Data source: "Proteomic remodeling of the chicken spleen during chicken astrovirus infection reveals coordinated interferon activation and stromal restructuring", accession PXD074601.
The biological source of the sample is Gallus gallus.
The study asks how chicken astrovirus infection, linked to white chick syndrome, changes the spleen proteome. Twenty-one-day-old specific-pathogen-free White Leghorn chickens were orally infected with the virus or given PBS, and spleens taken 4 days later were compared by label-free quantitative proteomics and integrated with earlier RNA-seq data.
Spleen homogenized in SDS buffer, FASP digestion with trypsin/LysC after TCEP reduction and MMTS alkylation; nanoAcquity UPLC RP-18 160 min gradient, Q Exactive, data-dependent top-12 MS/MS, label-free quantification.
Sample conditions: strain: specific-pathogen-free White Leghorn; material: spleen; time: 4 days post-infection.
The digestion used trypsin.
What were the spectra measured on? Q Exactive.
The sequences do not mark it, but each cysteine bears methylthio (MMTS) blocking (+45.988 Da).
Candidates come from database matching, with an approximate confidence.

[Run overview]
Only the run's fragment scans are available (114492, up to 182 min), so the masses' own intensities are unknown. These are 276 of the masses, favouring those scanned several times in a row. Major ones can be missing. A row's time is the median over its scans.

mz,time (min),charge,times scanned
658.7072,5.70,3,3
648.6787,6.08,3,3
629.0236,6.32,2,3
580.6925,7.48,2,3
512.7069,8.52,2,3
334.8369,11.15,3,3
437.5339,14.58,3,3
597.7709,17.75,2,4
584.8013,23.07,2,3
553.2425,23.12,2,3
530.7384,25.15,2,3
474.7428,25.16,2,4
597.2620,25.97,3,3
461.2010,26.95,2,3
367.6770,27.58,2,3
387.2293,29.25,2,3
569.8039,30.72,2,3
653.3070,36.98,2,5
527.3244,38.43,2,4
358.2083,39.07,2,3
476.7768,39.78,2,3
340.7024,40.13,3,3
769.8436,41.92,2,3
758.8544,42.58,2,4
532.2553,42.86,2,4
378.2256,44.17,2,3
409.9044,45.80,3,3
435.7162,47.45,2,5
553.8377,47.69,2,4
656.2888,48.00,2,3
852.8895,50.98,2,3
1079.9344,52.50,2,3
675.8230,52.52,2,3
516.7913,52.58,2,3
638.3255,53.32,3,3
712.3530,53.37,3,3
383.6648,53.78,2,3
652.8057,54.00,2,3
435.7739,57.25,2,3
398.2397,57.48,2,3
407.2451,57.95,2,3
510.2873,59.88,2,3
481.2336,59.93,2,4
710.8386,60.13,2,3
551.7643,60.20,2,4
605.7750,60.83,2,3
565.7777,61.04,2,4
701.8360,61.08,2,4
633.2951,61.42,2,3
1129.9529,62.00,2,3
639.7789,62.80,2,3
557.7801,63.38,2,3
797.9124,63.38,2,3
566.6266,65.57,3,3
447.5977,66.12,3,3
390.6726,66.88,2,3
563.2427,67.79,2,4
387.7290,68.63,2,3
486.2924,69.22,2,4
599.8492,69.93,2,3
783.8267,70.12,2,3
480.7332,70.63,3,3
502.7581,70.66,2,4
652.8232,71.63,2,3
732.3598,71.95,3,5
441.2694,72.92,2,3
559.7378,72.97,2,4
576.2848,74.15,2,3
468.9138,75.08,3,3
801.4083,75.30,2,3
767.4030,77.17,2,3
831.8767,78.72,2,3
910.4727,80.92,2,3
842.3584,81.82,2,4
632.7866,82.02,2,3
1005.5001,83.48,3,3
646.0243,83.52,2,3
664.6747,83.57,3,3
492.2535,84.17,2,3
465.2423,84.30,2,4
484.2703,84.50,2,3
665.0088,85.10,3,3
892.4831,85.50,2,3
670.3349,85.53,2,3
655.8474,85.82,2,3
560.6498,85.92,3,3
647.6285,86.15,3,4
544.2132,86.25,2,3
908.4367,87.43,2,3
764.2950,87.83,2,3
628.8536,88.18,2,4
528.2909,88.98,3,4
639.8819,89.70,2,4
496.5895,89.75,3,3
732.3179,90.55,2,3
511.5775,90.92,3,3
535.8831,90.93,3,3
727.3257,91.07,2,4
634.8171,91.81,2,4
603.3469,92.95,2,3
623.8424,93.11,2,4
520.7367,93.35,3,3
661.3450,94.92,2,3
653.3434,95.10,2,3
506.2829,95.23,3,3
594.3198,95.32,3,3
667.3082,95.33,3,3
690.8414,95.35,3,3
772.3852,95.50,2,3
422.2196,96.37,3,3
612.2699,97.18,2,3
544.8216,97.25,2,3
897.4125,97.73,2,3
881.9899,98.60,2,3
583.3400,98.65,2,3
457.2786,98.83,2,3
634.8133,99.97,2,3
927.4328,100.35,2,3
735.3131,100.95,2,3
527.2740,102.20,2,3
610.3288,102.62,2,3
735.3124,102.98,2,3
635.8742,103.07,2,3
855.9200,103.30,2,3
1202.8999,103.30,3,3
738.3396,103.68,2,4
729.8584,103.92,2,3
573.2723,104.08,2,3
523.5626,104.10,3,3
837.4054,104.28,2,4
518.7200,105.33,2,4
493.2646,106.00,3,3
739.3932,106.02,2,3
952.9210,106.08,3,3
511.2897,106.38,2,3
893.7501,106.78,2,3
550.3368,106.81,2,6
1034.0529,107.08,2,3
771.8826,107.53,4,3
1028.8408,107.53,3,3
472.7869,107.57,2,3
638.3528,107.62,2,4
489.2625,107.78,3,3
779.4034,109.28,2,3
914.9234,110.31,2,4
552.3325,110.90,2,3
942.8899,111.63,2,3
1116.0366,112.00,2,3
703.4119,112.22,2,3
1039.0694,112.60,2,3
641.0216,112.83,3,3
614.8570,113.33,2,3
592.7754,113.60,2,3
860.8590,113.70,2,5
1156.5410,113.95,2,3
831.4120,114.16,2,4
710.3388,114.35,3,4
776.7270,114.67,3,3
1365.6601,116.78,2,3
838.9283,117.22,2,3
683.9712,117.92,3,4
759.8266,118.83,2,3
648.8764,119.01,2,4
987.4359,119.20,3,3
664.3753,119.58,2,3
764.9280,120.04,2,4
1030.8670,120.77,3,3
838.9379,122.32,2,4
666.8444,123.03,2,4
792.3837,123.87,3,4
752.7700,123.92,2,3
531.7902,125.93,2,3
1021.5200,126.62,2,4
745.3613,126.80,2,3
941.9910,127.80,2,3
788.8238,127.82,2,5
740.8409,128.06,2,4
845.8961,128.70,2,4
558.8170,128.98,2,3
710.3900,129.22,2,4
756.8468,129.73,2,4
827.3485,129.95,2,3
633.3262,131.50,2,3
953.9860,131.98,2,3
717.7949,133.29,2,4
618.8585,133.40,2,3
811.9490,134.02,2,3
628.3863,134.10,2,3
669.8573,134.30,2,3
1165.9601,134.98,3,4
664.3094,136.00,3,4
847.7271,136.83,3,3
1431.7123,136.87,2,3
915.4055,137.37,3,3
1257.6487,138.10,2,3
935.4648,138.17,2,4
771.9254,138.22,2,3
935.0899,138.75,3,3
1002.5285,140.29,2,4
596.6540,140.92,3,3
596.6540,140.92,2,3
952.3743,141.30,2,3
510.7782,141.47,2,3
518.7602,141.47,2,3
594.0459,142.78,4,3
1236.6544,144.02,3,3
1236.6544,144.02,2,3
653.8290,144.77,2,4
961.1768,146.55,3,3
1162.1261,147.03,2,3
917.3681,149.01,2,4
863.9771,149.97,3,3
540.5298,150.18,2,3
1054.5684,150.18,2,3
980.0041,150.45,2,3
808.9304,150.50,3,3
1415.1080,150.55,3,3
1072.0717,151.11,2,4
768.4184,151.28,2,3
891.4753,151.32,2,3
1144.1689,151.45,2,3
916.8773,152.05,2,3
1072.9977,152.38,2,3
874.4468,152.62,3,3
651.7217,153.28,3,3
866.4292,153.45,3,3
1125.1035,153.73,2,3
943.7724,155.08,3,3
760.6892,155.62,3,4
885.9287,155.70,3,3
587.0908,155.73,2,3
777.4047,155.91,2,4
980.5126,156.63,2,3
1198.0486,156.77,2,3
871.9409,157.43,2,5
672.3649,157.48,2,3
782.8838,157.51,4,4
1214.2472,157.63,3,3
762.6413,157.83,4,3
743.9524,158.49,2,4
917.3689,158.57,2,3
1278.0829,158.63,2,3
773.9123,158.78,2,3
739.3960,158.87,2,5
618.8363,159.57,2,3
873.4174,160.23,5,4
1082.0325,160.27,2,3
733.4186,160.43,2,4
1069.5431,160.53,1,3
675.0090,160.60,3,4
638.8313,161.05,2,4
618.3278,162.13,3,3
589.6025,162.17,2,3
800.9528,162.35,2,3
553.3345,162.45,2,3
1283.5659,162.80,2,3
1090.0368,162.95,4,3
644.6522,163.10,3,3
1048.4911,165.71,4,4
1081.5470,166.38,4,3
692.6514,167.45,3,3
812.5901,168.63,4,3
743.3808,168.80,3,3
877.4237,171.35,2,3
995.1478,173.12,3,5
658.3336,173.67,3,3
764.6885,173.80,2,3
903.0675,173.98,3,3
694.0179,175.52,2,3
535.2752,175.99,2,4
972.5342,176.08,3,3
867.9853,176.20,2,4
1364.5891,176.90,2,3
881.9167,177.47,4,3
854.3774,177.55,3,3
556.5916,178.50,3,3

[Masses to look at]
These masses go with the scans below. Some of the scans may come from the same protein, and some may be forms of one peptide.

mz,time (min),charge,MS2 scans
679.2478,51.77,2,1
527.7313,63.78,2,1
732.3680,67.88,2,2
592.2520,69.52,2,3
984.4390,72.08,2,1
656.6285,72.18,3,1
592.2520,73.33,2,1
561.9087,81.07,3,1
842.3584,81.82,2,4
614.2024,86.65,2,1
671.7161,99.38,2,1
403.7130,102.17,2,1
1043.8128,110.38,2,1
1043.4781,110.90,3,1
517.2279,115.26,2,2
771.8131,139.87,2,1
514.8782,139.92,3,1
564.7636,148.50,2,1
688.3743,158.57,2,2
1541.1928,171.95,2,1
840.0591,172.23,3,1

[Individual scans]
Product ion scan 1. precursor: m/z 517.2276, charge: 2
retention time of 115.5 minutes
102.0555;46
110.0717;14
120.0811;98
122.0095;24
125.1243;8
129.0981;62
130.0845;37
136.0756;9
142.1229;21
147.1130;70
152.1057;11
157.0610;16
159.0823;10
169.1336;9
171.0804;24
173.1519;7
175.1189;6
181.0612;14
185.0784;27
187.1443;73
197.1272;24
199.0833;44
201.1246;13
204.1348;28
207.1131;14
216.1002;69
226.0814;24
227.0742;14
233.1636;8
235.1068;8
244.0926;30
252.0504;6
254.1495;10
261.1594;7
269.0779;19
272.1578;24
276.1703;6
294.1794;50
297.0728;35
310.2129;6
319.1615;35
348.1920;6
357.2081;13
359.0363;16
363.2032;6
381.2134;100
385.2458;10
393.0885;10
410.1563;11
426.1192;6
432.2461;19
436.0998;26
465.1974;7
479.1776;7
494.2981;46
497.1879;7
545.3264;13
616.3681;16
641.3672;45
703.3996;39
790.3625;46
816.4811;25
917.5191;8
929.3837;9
Assignment: NECFLSFK [confident]
Protein: Albumin (ALB, P19121)
Fragment matches: 147.1130 y1 +K | 294.1794 y2 +F | 381.2134 y3 +S | 494.2981 y4 +L | 641.3672 y5 +F | 790.3625 y6 +C | 244.0926 b2 +NE | 393.0885 b3 +C | 130.0845 y1-NH3 | 276.1703 y2-H2O | 363.2032 y3-H2O | 226.0814 b2-H2O | 216.1002 a2 | 201.1246 int. LS | 207.1131 int. SF-CO | 233.1636 int. FL-CO | 235.1068 int. SF | 261.1594 int. FL | 269.0779 int. CF-CO | 297.0728 int. CF | 348.1920 int. FLS | 410.1563 int. CFL | 497.1879 int. CFLS | 102.0555 imm E | 120.0811 imm F
Apparently also in the isolation window: LTLSALIDGK (2+, m/z 515.81): 204.1348 y2 | 319.1615 y3 | 432.2461 y4 | 545.3264 y5 | 616.3681 y6 | 703.3996 y7 | 816.4811 y8

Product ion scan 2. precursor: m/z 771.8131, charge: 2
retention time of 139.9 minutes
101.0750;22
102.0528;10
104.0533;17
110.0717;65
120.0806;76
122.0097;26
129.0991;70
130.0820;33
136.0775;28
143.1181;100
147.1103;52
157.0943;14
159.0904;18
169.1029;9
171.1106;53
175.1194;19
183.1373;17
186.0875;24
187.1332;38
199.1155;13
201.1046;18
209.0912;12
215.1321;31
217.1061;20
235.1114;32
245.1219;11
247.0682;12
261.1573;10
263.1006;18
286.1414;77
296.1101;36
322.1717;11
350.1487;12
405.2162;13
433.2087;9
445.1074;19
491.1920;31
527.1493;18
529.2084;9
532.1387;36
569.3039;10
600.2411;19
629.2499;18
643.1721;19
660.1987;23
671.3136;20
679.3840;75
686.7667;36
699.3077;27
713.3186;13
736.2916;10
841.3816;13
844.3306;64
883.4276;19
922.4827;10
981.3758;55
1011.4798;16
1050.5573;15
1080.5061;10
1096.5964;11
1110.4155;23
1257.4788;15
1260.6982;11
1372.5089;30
Assignment: AVDFEHALQSCCK [confident]
Protein: Albumin (ALB, P19121)
Fragment matches: 147.1103 y1 +K | 296.1101 y2 +C | 445.1074 y3 +C | 532.1387 y4 +S | 660.1987 y5 +Q | 844.3306 y7 +AL | 981.3758 y8 +H | 491.1920 y8^2+ | 1110.4155 y9 +E | 1257.4788 y10 +F | 629.2499 y10^2+ | 1372.5089 y11 +D | 686.7667 y11^2+ | 736.2916 y12^2+ +V | 171.1106 b2 +AV | 286.1414 b3 +D | 433.2087 b4 +F | 699.3077 b6 +EH | 883.4276 b8 +AL | 1011.4798 b9 +Q | 643.1721 y5-NH3 | 1080.5061 b10-H2O | 143.1181 a2 | 405.2162 a4 | 671.3136 a6 | 263.1006 int. DF | 110.0717 imm H | 120.0806 imm F

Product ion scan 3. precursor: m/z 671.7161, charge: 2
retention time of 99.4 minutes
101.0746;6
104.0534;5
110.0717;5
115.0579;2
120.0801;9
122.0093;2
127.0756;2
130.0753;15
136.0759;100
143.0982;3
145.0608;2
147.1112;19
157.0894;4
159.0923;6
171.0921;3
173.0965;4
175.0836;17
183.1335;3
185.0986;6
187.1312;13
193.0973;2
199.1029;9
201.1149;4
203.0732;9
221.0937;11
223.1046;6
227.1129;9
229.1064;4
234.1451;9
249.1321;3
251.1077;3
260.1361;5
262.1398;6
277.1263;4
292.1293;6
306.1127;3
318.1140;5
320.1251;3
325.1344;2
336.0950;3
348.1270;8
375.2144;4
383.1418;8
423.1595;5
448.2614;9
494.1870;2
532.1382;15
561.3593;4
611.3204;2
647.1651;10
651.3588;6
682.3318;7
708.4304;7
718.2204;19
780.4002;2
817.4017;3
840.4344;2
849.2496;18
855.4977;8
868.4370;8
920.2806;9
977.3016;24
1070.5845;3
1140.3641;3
Assignment: DSYGAMADCCSK [confident]
Protein: Albumin (ALB, P19121)
Fragment matches: 147.1112 y1 +K | 234.1451 y2 +S | 383.1418 y3 +C | 532.1382 y4 +C | 647.1651 y5 +D | 849.2496 y7 +MA | 920.2806 y8 +A | 977.3016 y9 +G | 1140.3641 y10 +Y | 494.1870 b5 | 193.0973 int. YG-CO | 221.0937 int. YG | 292.1293 int. YGA | 318.1140 int. MAD | 104.0534 imm M | 136.0759 imm Y

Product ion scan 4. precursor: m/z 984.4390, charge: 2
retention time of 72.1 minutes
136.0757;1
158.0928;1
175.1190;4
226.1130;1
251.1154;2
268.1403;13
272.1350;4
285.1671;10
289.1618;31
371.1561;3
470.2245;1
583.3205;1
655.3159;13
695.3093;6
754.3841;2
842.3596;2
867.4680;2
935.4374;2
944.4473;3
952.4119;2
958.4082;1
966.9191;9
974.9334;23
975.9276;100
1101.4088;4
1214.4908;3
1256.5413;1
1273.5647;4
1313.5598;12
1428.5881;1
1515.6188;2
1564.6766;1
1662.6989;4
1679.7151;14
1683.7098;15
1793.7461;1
Assignment: QRPASDVICQEYQDNR [confident]
Protein: Albumin (ALB, P19121)
Fragment matches: 175.1190 y1 +R | 289.1618 y2 +N | 695.3093 y5 +YQD | 952.4119 y7 +QE | 1101.4088 y8 +C | 1214.4908 y9 +I | 1313.5598 y10 +V | 1428.5881 y11 +D | 1515.6188 y12 +S | 1683.7098 y14 +PA | 842.3596 y14^2+ | 285.1671 b2 +QR | 655.3159 b6 | 754.3841 b7 +V | 867.4680 b8 +I | 1273.5647 b11 +CQE | 1564.6766 b13 +YQ | 1679.7151 b14 +D | 1793.7461 b15 +N | 158.0928 y1-NH3 | 272.1350 y2-NH3 | 268.1403 b2-NH3 | 1256.5413 b11-NH3 | 1662.6989 b14-NH3 | 975.9276 prec-NH3^2+ | 371.1561 int. PASD | 470.2245 int. PASDV | 136.0757 imm Y

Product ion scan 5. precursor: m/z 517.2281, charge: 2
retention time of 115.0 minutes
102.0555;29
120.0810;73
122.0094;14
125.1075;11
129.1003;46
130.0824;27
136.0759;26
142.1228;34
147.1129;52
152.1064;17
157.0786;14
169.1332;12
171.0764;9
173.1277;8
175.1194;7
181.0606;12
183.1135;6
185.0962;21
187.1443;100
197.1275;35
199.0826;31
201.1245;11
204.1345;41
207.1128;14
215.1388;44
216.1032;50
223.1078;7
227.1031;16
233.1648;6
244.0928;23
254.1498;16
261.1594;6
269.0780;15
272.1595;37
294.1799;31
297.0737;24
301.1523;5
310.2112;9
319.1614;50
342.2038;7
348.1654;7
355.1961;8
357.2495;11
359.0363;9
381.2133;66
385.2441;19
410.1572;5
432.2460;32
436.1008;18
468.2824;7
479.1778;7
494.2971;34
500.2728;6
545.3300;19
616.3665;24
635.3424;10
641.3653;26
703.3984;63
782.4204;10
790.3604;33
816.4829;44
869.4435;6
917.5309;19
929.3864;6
The same precursor as scan 1. Shared peaks include scan 1's b2, y1, y2, y3, y4, y5 and y6.
Assignment: NECFLSFK [confident]
Protein: Albumin (ALB, P19121)
Fragment matches: 147.1129 y1 +K | 294.1799 y2 +F | 381.2133 y3 +S | 494.2971 y4 +L | 641.3653 y5 +F | 790.3604 y6 +C | 244.0928 b2 +NE | 410.1572 int. CFL | 102.0555 imm E | 120.0810 imm F
Apparently also in the isolation window: LTLSALIDGK (2+, m/z 515.81): 204.1345 y2 | 215.1388 b2 | 319.1614 y3 | 432.2460 y4 | 545.3300 y5 | 616.3665 y6 | 703.3984 y7 | 816.4829 y8 | 917.5309 y9

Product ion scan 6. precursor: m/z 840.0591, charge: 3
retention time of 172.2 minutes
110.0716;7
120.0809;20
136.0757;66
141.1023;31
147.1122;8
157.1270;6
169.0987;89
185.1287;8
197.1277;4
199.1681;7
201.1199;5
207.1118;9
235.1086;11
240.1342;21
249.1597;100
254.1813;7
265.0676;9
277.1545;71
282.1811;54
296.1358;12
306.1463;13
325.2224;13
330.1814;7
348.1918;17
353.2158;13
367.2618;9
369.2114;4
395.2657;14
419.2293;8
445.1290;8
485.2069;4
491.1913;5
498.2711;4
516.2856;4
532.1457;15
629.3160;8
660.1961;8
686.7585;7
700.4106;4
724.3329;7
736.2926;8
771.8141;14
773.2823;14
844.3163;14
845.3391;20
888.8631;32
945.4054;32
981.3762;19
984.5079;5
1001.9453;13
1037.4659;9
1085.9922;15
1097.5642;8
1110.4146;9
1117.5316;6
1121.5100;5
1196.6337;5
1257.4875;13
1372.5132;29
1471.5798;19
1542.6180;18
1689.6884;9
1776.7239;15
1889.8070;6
Against scan 2, the neutral mass is about 975.54 Da heavier. Recurring here: that scan's y7, y8, y8^2+, y9, y10, y11, y11^2+ and y12^2+.
Assignment: LYAPAILSFAVDFEHALQSCCK [confident]
Protein: Albumin (ALB, P19121)
Fragment matches: 147.1122 y1 +K | 660.1961 y5 | 773.2823 y6 +L | 844.3163 y7 +A | 981.3762 y8 +H | 491.1913 y8^2+ | 1110.4146 y9 +E | 1257.4875 y10 +F | 1372.5132 y11 +D | 686.7585 y11^2+ | 1471.5798 y12 +V | 736.2926 y12^2+ | 1542.6180 y13 +A | 771.8141 y13^2+ | 1689.6884 y14 +F | 845.3391 y14^2+ | 1776.7239 y15 +S | 888.8631 y15^2+ | 1889.8070 y16 +L | 945.4054 y16^2+ | 1001.9453 y17^2+ +I | 1037.4659 y18^2+ +A | 1085.9922 y19^2+ +P | 724.3329 y19^3+ | 1121.5100 y20^2+ +A | 277.1545 b2 +LY | 348.1918 b3 +A | 516.2856 b5 +PA | 330.1814 b3-H2O | 498.2711 b5-H2O | 249.1597 a2 | 141.1023 int. AP-CO | 169.0987 int. AP | 185.1287 int. AI | 207.1118 int. YA-CO | 235.1086 int. YA | 240.1342 int. APA | 282.1811 int. PAI | 306.1463 int. SFA | 353.2158 int. APAI | 395.2657 int. PAIL | 419.2293 int. LSFA | 110.0716 imm H | 120.0809 imm F | 136.0757 imm Y

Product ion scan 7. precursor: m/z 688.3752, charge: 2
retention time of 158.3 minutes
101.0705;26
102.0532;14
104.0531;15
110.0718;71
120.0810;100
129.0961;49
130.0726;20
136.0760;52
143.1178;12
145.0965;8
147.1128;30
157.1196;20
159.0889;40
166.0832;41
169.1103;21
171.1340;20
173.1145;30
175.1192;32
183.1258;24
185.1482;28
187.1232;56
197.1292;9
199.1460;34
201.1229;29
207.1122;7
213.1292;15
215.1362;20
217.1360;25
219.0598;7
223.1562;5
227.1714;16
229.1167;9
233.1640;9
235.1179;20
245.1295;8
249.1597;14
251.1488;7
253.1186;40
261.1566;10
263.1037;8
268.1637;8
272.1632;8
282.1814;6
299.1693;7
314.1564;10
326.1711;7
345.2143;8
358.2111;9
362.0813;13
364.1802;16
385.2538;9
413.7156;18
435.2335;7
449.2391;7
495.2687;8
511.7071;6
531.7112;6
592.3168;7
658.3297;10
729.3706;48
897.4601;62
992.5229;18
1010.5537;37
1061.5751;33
Assignment: HPFLYAPAILSF [confident]
Protein: Albumin (ALB, P19121)
Fragment matches: 166.0832 y1 +F | 253.1186 y2 +S | 235.1179 b2 +HP | 495.2687 b4 +FL | 658.3297 b5 +Y | 729.3706 b6 +A | 413.7156 b7^2+ +P | 897.4601 b8 +A | 449.2391 b8^2+ | 1010.5537 b9 +I | 364.1802 b3-H2O | 992.5229 b9-H2O | 282.1814 int. PAI | 358.2111 int. PFL | 110.0718 imm H | 120.0810 imm F | 136.0760 imm Y

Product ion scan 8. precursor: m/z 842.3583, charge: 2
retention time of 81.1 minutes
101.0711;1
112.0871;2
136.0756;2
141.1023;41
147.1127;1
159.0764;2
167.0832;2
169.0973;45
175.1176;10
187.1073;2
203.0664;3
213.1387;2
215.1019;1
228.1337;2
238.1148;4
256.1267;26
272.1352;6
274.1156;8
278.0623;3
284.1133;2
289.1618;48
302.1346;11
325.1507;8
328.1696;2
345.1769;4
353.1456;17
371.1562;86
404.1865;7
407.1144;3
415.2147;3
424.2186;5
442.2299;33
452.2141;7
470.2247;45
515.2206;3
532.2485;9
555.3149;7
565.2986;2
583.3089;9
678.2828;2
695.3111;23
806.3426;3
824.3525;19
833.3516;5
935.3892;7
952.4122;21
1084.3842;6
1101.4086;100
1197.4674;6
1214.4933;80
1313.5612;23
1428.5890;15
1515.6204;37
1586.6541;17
Relative to scan 4, the neutral mass is about 284.16 Da lighter. Shared peaks include scan 4's y2, y5, y7, y8, y9, y10, y11 and y12. Shifted by that mass: scan 4's b6 to 371.1562 (b4 here), b7 to 470.2247 (b5 here), b8 to 583.3089 (b6 here).
Assignment: PASDVICQEYQDNR [confident]
Protein: Albumin (ALB, P19121)
Fragment matches: 175.1176 y1 +R | 289.1618 y2 +N | 404.1865 y3 +D | 532.2485 y4 +Q | 695.3111 y5 +Y | 824.3525 y6 +E | 952.4122 y7 +Q | 1101.4086 y8 +C | 1214.4933 y9 +I | 1313.5612 y10 +V | 1428.5890 y11 +D | 1515.6204 y12 +S | 1586.6541 y13 +A | 169.0973 b2 +PA | 256.1267 b3 +S | 371.1562 b4 +D | 470.2247 b5 +V | 583.3089 b6 +I | 272.1352 y2-NH3 | 515.2206 y4-NH3 | 678.2828 y5-NH3 | 806.3426 y6-H2O | 935.3892 y7-NH3 | 1084.3842 y8-NH3 | 1197.4674 y9-NH3 | 353.1456 b4-H2O | 452.2141 b5-H2O | 565.2986 b6-H2O | 141.1023 a2 | 228.1337 a3 | 442.2299 a5 | 555.3149 a6 | 833.3516 prec-H2O^2+ | 159.0764 int. AS | 187.1073 int. DV-CO | 203.0664 int. SD | 215.1019 int. DV | 278.0623 int. CQ | 302.1346 int. SDV | 101.0711 imm Q | 112.0871 imm R-NH3 | 136.0756 imm Y

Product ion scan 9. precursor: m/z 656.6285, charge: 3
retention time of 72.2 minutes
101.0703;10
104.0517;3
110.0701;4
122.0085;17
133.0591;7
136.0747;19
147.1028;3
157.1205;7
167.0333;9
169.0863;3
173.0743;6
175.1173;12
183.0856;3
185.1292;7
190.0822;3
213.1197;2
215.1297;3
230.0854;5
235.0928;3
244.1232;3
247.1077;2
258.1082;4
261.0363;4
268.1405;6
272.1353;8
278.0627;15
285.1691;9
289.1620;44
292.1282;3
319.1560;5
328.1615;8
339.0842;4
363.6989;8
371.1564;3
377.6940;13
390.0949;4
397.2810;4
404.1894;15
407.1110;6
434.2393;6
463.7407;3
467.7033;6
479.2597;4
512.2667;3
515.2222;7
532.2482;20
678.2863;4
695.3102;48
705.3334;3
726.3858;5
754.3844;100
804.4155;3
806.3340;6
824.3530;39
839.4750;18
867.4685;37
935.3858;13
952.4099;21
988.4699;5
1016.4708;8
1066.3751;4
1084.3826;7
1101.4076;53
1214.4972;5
The same neutral mass as scan 4, at another charge and at about the same time. The peaks in common include scan 4's b7, b8, y1, y2, y5, y7, y8 and y9.
Assignment: QRPASDVICQEYQDNR [confident]
Protein: Albumin (ALB, P19121)
Fragment matches: 175.1173 y1 +R | 289.1620 y2 +N | 404.1894 y3 +D | 532.2482 y4 +Q | 695.3102 y5 +Y | 824.3530 y6 +E | 952.4099 y7 +Q | 1101.4076 y8 +C | 1214.4972 y9 +I | 285.1691 b2 +QR | 328.1615 b6^2+ | 754.3844 b7 +V | 377.6940 b7^2+ | 867.4685 b8 +I | 434.2393 b8^2+ | 1016.4708 b9 +C | 272.1353 y2-NH3 | 515.2222 y4-NH3 | 678.2863 y5-NH3 | 935.3858 y7-NH3 | 467.7033 y7-H2O^2+ | 1084.3826 y8-NH3 | 268.1405 b2-NH3 | 319.1560 b6-H2O^2+ | 101.0703 a1 | 726.3858 a7 | 839.4750 a8 | 988.4699 a9 | 258.1082 int. QE | 278.0627 int. CQ | 292.1282 int. YQ | 371.1564 int. PASD | 136.0747 imm Y

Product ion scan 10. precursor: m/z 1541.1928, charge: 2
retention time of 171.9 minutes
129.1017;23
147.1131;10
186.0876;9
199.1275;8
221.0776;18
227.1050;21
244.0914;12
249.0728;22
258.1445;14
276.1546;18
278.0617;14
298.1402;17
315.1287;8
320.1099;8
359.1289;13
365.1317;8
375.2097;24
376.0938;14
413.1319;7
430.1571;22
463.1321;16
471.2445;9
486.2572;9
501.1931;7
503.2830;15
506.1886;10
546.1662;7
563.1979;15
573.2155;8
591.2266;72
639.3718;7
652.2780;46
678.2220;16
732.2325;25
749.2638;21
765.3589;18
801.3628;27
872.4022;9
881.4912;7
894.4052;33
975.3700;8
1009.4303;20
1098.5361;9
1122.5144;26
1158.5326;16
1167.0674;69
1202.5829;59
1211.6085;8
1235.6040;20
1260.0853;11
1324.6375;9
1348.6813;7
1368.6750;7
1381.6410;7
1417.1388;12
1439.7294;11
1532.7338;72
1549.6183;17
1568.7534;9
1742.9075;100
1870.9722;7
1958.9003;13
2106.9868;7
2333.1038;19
Assignment: CVANEDAPECSKPLPSIILDEICQVEK [confident]
Protein: Albumin (ALB, P19121)
Fragment matches: 147.1131 y1 +K | 276.1546 y2 +E | 503.2830 y4 +QV | 652.2780 y5 +C | 765.3589 y6 +I | 894.4052 y7 +E | 1009.4303 y8 +D | 1122.5144 y9 +L | 1235.6040 y10 +I | 1348.6813 y11 +I | 1742.9075 y15 | 2333.1038 y20 | 1167.0674 y20^2+ | 1202.5829 y21^2+ +A | 1260.0853 y22^2+ +D | 1324.6375 y23^2+ +E | 1381.6410 y24^2+ +N | 249.0728 b2 +CV | 320.1099 b3 +A | 563.1979 b5 +NE | 678.2220 b6 +D | 749.2638 b7 +A | 1549.6183 b14 | 129.1017 y1-H2O | 258.1445 y2-H2O | 486.2572 y4-NH3 | 546.1662 b5-NH3 | 732.2325 b7-NH3 | 221.0776 a2 | 186.0876 int. AN | 244.0914 int. NE | 278.0617 int. CQ | 298.1402 int. APE | 315.1287 int. ANE | 365.1317 int. CSK | 430.1571 int. ANED | 463.1321 int. PECS | 471.2445 int. ILDE | 591.2266 int. PECSK | 639.3718 int. PSIILD

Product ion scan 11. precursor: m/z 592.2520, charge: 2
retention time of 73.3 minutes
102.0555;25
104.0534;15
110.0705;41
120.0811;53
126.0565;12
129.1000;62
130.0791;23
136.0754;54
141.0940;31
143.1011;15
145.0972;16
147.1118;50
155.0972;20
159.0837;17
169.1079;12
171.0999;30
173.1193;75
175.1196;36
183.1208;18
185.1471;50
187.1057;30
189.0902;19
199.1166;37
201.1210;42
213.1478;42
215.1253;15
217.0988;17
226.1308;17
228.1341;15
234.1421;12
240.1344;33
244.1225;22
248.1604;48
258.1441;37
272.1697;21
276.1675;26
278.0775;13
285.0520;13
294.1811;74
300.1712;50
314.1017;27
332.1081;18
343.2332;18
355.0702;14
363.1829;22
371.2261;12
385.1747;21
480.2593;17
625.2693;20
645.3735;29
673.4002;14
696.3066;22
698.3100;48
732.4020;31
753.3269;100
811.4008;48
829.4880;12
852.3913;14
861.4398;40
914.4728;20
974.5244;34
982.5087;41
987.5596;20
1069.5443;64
Assignment: ESDVGACLDTK [confident]
Protein: Albumin (ALB, P19121)
Fragment matches: 147.1118 y1 +K | 248.1604 y2 +T | 363.1829 y3 +D | 625.2693 y5 +CL | 696.3066 y6 +A | 753.3269 y7 +G | 852.3913 y8 +V | 332.1081 b3 +ESD | 314.1017 b3-H2O | 102.0555 a1 | 189.0902 a2

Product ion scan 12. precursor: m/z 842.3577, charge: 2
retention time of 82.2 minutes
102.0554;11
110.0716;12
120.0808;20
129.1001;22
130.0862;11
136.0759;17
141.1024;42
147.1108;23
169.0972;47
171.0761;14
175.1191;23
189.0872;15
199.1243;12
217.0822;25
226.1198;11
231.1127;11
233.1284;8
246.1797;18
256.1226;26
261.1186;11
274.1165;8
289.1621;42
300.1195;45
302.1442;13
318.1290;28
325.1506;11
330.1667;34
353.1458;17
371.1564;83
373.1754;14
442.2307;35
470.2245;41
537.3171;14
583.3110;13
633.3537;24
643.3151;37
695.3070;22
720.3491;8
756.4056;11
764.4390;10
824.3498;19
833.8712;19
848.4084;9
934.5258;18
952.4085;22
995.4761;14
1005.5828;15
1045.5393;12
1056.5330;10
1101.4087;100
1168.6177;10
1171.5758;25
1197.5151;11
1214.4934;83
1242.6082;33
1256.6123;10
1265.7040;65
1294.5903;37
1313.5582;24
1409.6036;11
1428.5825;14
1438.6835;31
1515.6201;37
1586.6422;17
The same precursor as scan 8. The peaks in common include that scan's y5, y6, y7, y8, y9, y10, y11 and y12.
Assignment: PASDVICQEYQDNR [confident]
Protein: Albumin (ALB, P19121)
Fragment matches: 175.1191 y1 +R | 289.1621 y2 +N | 695.3070 y5 +YQD | 824.3498 y6 +E | 952.4085 y7 +Q | 1101.4087 y8 +C | 1214.4934 y9 +I | 1313.5582 y10 +V | 1428.5825 y11 +D | 1515.6201 y12 +S | 169.0972 b2 +PA | 371.1564 b4 +SD | 470.2245 b5 +V | 583.3110 b6 +I | 353.1458 b4-H2O | 141.1024 a2 | 442.2307 a5 | 102.0554 imm E | 136.0759 imm Y

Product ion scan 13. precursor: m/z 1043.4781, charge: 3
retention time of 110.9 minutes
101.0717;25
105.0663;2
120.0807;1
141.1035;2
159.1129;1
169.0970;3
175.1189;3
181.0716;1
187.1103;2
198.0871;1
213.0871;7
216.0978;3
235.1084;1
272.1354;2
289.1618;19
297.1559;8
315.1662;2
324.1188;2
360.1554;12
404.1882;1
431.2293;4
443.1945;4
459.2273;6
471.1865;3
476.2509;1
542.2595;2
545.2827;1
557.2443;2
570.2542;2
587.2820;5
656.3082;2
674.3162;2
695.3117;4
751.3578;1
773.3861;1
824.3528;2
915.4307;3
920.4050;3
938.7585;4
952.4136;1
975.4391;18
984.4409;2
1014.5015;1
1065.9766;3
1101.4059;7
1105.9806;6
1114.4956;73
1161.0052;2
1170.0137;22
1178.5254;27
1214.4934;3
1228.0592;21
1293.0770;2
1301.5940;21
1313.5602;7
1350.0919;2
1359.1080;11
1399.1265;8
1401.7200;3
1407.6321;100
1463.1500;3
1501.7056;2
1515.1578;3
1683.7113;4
Against scan 9, this peptide measures about 1160.55 Da heavier. Recurring here: that scan's y1, y2, y3, y5, y6, y7, y8 and y9.
Assignment: VSQPDFVQPYQRPASDVICQEYQDNR [confident]
Protein: Albumin (ALB, P19121)
Fragment matches: 175.1189 y1 +R | 289.1618 y2 +N | 404.1882 y3 +D | 695.3117 y5 +YQ | 824.3528 y6 +E | 952.4136 y7 +Q | 1101.4059 y8 +C | 1214.4934 y9 +I | 1313.5602 y10 +V | 1683.7113 y14 | 920.4050 y15^2+ +R | 984.4409 y16^2+ +Q | 1065.9766 y17^2+ +Y | 1114.4956 y18^2+ +P | 1178.5254 y19^2+ +Q | 1228.0592 y20^2+ +V | 1301.5940 y21^2+ +F | 1359.1080 y22^2+ +D | 1407.6321 y23^2+ +P | 938.7585 y23^3+ | 187.1103 b2 +VS | 315.1662 b3 +Q | 674.3162 b6 +PDF | 773.3861 b7 +V | 272.1354 y2-NH3 | 975.4391 y16-H2O^2+ | 1105.9806 y18-NH3^2+ | 1170.0137 y19-NH3^2+ | 1293.0770 y21-NH3^2+ | 1350.0919 y22-H2O^2+ | 1399.1265 y23-NH3^2+ | 1463.1500 y24-NH3^2+ | 169.0970 b2-H2O | 297.1559 b3-H2O | 656.3082 b6-H2O | 159.1129 a2 | 198.0871 int. SQ-H2O | 213.0871 int. PD | 216.0978 int. SQ | 360.1554 int. PDF | 459.2273 int. PDFV | 545.2827 int. PYQR | 587.2820 int. PDFVQ | 101.0717 imm Q | 120.0807 imm F

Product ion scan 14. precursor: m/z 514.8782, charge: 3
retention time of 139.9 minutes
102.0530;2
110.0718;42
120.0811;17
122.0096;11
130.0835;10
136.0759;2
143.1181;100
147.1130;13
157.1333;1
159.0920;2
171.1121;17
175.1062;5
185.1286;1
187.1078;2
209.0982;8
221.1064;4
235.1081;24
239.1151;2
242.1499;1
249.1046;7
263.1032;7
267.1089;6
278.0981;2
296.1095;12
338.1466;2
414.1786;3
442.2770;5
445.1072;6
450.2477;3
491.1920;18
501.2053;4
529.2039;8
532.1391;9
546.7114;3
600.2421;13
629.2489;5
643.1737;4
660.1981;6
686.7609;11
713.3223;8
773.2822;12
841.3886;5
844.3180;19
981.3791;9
Same neutral mass as scan 2, at another charge and at about the same time. Recurring here: that scan's y3, y4, y5, y7, y8, y8^2+, y10^2+ and y11^2+.
Assignment: AVDFEHALQSCCK [confident]
Protein: Albumin (ALB, P19121)
Fragment matches: 147.1130 y1 +K | 296.1095 y2 +C | 445.1072 y3 +C | 532.1391 y4 +S | 660.1981 y5 +Q | 773.2822 y6 +L | 844.3180 y7 +A | 981.3791 y8 +H | 491.1920 y8^2+ | 629.2489 y10^2+ +FE | 686.7609 y11^2+ +D | 171.1121 b2 +AV | 278.0981 y2-H2O | 643.1737 y5-NH3 | 546.7114 y9-H2O^2+ | 143.1181 a2 | 157.1333 int. AL-CO | 185.1286 int. AL | 235.1081 int. DF-CO | 239.1151 int. EH-CO | 242.1499 int. LQ | 263.1032 int. DF | 267.1089 int. EH | 338.1466 int. EHA | 414.1786 int. FEH | 450.2477 int. HALQ | 529.2039 int. DFEH | 110.0718 imm H | 120.0811 imm F

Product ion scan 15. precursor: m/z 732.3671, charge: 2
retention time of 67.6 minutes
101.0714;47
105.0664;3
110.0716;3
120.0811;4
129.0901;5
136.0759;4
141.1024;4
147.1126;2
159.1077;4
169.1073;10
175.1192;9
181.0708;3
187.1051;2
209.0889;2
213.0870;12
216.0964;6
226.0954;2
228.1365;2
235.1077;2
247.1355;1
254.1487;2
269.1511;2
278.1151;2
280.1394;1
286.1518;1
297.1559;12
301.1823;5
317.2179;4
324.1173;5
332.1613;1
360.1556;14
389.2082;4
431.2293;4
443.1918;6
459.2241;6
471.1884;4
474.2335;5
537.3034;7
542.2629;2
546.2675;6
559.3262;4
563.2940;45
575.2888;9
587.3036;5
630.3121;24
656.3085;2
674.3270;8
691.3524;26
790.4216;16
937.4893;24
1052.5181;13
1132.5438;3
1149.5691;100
Compared with scan 13, the neutral mass is about 1664.69 Da lighter. The peaks in common include scan 13's b2 and y1. Shifted by that mass, divided by the ion's charge: that scan's y23^2+ to 575.2888 (y9^2+ here).
Assignment: VSQPDFVQPYQR [confident]
Protein: Albumin (ALB, P19121)
Fragment matches: 175.1192 y1 +R | 563.2940 y4 +PYQ | 691.3524 y5 +Q | 790.4216 y6 +V | 937.4893 y7 +F | 1052.5181 y8 +D | 1149.5691 y9 +P | 575.2888 y9^2+ | 187.1051 b2 +VS | 286.1518 y2-NH3 | 546.2675 y4-NH3 | 1132.5438 y9-NH3 | 630.3121 y10-H2O^2+ | 297.1559 b3-H2O | 656.3085 b6-H2O | 213.0870 int. PD | 216.0964 int. SQ | 228.1365 int. VQ | 360.1556 int. PDF | 459.2241 int. PDFV | 101.0714 imm Q | 120.0811 imm F | 136.0759 imm Y

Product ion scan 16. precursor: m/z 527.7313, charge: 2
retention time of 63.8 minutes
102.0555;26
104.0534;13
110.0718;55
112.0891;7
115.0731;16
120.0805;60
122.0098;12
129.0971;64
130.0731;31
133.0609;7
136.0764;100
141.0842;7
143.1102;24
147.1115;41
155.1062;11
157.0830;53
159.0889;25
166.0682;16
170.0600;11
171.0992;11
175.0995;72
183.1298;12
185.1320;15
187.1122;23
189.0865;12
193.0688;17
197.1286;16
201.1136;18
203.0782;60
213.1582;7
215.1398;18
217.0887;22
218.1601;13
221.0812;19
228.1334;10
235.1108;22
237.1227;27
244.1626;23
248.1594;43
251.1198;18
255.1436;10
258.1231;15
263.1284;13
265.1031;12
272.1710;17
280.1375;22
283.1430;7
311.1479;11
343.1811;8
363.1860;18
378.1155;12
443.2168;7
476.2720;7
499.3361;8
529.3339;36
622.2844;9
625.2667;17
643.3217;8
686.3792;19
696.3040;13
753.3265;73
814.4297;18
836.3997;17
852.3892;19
Relative to scan 11, the neutral mass is about 129.04 Da lighter. Shared peaks include that scan's y1, y2, y3, y5, y6, y7 and y8.
Assignment: SDVGACLDTK [confident]
Protein: Albumin (ALB, P19121)
Fragment matches: 147.1115 y1 +K | 248.1594 y2 +T | 363.1860 y3 +D | 476.2720 y4 +L | 625.2667 y5 +C | 696.3040 y6 +A | 753.3265 y7 +G | 852.3892 y8 +V

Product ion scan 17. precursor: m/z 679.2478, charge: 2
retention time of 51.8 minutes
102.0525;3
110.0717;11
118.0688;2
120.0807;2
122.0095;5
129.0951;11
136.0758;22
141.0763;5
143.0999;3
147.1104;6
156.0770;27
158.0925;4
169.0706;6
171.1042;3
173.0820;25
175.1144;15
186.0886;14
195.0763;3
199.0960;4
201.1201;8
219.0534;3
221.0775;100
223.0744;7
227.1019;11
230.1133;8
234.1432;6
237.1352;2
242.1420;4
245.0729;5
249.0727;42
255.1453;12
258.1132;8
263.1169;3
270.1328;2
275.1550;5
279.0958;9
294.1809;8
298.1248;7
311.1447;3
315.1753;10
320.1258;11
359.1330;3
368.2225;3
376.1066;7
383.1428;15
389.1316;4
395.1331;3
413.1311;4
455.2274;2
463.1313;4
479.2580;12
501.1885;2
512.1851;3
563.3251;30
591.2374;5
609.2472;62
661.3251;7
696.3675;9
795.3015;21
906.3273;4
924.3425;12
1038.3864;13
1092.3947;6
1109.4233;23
Assignment: CVANEDAPECSK [confident]
Protein: Albumin (ALB, P19121)
Fragment matches: 147.1104 y1 +K | 234.1432 y2 +S | 383.1428 y3 +C | 512.1851 y4 +E | 795.3015 y7 +DAP | 924.3425 y8 +E | 1038.3864 y9 +N | 1109.4233 y10 +A | 249.0727 b2 +CV | 906.3273 y8-H2O | 1092.3947 y10-NH3 | 122.0095 a1 | 221.0775 a2 | 158.0925 int. AN-CO | 186.0886 int. AN | 227.1019 int. PE | 463.1313 int. PECS

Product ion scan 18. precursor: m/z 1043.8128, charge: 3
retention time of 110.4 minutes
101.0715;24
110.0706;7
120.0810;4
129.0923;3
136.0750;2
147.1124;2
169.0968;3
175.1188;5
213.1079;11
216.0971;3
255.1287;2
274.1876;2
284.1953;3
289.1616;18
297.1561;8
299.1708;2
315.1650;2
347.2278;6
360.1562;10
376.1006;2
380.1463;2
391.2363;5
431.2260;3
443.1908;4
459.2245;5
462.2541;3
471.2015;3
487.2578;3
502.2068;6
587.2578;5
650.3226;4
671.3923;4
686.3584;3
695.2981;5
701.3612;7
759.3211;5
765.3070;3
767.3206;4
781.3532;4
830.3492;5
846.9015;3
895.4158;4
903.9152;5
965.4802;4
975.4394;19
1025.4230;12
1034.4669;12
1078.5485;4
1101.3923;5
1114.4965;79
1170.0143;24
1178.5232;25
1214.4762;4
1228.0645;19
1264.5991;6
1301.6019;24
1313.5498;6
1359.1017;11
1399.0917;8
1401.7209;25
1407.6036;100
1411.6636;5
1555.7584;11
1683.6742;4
Assignment: VSQPDFVQPYQRPASDVICQEYQDNR picked at isotope +1 [fairly confident]
Protein: Albumin (ALB, P19121)
Fragment matches: 175.1188 y1 +R | 289.1616 y2 +N | 695.2981 y5 +YQD | 1101.3923 y8 +CQE | 1214.4762 y9 +I | 1313.5498 y10 +V | 1114.4965 y18^2+ | 1178.5232 y19^2+ +Q | 1228.0645 y20^2+ +V | 1301.6019 y21^2+ +F | 1359.1017 y22^2+ +D | 315.1650 b3 +VSQ | 975.4394 y16-H2O^2+ | 1170.0143 y19-NH3^2+ | 169.0968 b2-H2O | 297.1561 b3-H2O | 216.0971 int. SQ | 360.1562 int. PDF | 459.2245 int. PDFV | 101.0715 imm Q | 120.0810 imm F | 136.0750 imm Y

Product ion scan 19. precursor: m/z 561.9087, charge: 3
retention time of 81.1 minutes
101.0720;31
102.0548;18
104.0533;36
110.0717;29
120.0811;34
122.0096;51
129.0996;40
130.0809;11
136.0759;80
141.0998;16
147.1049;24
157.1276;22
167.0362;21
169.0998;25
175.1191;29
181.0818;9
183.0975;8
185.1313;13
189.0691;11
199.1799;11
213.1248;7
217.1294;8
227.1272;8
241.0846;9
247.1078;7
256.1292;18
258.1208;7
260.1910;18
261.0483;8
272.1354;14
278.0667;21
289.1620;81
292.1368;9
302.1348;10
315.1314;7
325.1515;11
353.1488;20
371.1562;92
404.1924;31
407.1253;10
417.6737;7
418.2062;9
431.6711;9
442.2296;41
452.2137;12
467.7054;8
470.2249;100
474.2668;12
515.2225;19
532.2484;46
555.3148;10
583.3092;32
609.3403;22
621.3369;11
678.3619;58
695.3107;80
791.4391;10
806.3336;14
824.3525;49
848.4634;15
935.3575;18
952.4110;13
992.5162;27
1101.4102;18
The same neutral mass as scan 8, in a different charge state and at about the same time. Recurring here: scan 8's y1, y2, y3, y4, y5, y6, y7 and y8.
Assignment: PASDVICQEYQDNR [confident]
Protein: Albumin (ALB, P19121)
Fragment matches: 175.1191 y1 +R | 289.1620 y2 +N | 404.1924 y3 +D | 532.2484 y4 +Q | 695.3107 y5 +Y | 824.3525 y6 +E | 952.4110 y7 +Q | 1101.4102 y8 +C | 169.0998 b2 +PA | 256.1292 b3 +S | 371.1562 b4 +D | 470.2249 b5 +V | 583.3092 b6 +I | 272.1354 y2-NH3 | 515.2225 y4-NH3 | 467.7054 y7-H2O^2+ | 353.1488 b4-H2O | 452.2137 b5-H2O | 141.0998 a2 | 442.2296 a5 | 555.3148 a6 | 302.1348 int. SDV | 101.0720 imm Q | 102.0548 imm E | 136.0759 imm Y

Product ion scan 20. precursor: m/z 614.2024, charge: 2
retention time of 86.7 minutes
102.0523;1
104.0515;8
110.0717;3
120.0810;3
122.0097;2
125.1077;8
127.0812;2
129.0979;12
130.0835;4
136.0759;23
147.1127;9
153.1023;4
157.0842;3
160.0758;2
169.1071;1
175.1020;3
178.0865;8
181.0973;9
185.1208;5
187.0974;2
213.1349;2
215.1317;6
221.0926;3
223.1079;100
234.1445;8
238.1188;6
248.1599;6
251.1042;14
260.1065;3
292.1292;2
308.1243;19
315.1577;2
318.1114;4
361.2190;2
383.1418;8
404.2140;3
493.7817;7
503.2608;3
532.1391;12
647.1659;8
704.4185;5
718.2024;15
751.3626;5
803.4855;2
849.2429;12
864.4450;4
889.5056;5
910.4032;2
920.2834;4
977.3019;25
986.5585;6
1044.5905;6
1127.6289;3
Compared with scan 3, this peptide measures about 115.03 Da lighter. Shared peaks include scan 3's y1, y2, y3, y4, y5, y7, y8 and y9.
Assignment: SYGAMADCCSK [confident]
Protein: Albumin (ALB, P19121)
Fragment matches: 147.1127 y1 +K | 234.1445 y2 +S | 383.1418 y3 +C | 532.1391 y4 +C | 647.1659 y5 +D | 718.2024 y6 +A | 849.2429 y7 +M | 920.2834 y8 +A | 977.3019 y9 +G | 251.1042 b2 +SY | 308.1243 b3 +G | 223.1079 a2 | 221.0926 int. YG | 260.1065 int. GAM | 292.1292 int. YGA | 318.1114 int. MAD | 104.0515 imm M | 136.0759 imm Y

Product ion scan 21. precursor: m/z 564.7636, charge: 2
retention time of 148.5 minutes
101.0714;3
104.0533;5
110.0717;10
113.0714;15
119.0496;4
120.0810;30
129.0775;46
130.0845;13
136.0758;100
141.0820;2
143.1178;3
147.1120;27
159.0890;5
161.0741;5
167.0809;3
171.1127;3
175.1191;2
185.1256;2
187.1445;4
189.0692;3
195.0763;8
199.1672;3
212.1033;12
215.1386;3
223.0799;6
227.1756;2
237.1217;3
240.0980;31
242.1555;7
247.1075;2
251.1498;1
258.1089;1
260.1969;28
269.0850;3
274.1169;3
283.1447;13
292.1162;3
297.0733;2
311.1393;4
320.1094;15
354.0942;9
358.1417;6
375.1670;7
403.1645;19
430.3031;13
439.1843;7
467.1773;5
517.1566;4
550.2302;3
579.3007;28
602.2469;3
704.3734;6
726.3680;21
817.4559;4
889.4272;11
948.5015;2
Assignment: [-17.0265]-QQYFCGILK [confident]
Protein: Albumin (ALB, P19121)
Fragment matches: 147.1120 y1 +K | 260.1969 y2 +L | 430.3031 y4 +GI | 579.3007 y5 +C | 726.3680 y6 +F | 889.4272 y7 +Y | 240.0980 b2 +[-17.0265]-QQ | 403.1645 b3 +Y | 550.2302 b4 +F | 130.0845 y1-NH3 | 212.1033 a2 | 375.1670 a3 | 143.1178 int. GI-CO | 171.1127 int. GI | 227.1756 int. IL | 283.1447 int. YF-CO | 297.0733 int. FC | 311.1393 int. YF | 320.1094 int. CGI | 354.0942 int. FCG | 467.1773 int. FCGI | 517.1566 int. YFCG | 101.0714 imm Q | 120.0810 imm F | 136.0758 imm Y

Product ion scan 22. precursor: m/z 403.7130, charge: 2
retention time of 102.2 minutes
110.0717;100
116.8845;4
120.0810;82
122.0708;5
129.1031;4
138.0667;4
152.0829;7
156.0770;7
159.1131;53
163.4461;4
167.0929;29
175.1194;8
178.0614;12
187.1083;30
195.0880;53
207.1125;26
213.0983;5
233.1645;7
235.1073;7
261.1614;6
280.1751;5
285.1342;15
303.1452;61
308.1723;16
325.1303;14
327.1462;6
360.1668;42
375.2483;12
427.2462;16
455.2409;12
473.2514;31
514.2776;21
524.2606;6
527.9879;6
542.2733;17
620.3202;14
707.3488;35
Assignment: VSFLGHF [confident]
Protein: Albumin (ALB, P19121)
Fragment matches: 303.1452 y2 +HF | 360.1668 y3 +G | 473.2514 y4 +L | 620.3202 y5 +F | 707.3488 y6 +S | 187.1083 b2 +VS | 285.1342 y2-H2O | 455.2409 y4-H2O | 159.1131 a2 | 167.0929 int. GH-CO | 195.0880 int. GH | 207.1125 int. SF-CO | 233.1645 int. FL-CO | 235.1073 int. SF | 261.1614 int. FL | 308.1723 int. LGH | 110.0717 imm H | 120.0810 imm F

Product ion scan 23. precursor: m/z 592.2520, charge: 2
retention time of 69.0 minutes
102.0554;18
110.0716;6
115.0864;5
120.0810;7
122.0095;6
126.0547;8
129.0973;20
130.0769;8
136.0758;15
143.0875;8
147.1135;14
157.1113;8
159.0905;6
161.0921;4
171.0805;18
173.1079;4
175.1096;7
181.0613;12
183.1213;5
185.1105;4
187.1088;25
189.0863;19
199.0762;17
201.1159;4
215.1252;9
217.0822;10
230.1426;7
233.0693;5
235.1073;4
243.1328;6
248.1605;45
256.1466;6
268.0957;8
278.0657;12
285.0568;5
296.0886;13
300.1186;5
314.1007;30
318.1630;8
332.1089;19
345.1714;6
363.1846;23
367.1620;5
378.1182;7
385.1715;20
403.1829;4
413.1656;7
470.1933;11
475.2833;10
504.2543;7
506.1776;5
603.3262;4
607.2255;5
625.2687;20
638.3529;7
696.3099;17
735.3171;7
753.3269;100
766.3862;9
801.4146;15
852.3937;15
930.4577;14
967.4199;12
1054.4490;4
Same precursor as scan 11, but 4 min earlier. Recurring here: scan 11's b3, y1, y2, y3, y5, y6, y7 and y8.
Assignment: ESDVGACLDTK [confident]
Protein: Albumin (ALB, P19121)
Fragment matches: 147.1135 y1 +K | 248.1605 y2 +T | 363.1846 y3 +D | 625.2687 y5 +CL | 696.3099 y6 +A | 753.3269 y7 +G | 852.3937 y8 +V | 967.4199 y9 +D | 1054.4490 y10 +S | 217.0822 b2 +ES | 332.1089 b3 +D | 735.3171 y7-H2O | 314.1007 b3-H2O | 413.1656 b4-H2O | 470.1933 b5-H2O | 102.0554 a1 | 189.0863 a2 | 378.1182 int. CLD

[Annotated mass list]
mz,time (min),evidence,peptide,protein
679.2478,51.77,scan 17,CVANEDAPECSK,ALB
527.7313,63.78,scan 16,SDVGACLDTK,ALB
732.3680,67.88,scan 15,VSQPDFVQPYQR,ALB
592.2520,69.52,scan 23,ESDVGACLDTK,ALB
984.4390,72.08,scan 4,QRPASDVICQEYQDNR,ALB
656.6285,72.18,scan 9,QRPASDVICQEYQDNR,ALB
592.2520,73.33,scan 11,ESDVGACLDTK,ALB
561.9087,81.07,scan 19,PASDVICQEYQDNR,ALB
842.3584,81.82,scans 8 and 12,PASDVICQEYQDNR,ALB
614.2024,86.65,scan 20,SYGAMADCCSK,ALB
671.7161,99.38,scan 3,DSYGAMADCCSK,ALB
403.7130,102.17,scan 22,VSFLGHF,ALB
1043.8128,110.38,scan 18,VSQPDFVQPYQRPASDVICQEYQDNR picked at isotope +1,ALB
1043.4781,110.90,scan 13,VSQPDFVQPYQRPASDVICQEYQDNR,ALB
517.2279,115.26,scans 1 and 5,NECFLSFK,ALB
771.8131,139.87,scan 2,AVDFEHALQSCCK,ALB
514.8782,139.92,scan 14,AVDFEHALQSCCK,ALB
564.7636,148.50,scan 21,[-17.0265]-QQYFCGILK,ALB
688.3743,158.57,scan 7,HPFLYAPAILSF,ALB
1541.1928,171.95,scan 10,CVANEDAPECSKPLPSIILDEICQVEK,ALB
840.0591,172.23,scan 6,LYAPAILSFAVDFEHALQSCCK,ALB

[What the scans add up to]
- Scans 1, 2, 3, 4, 5, 6, 7, 8, 9, 10, 11, 12, 13, 14, 15, 16, 17, 18, 19, 20, 21, 22 and 23: 16 peptides of Albumin (ALB, P19121). These scans cover residues 80-106, 109-120, 126-166, 174-209 and 224-232 of its 615 residues.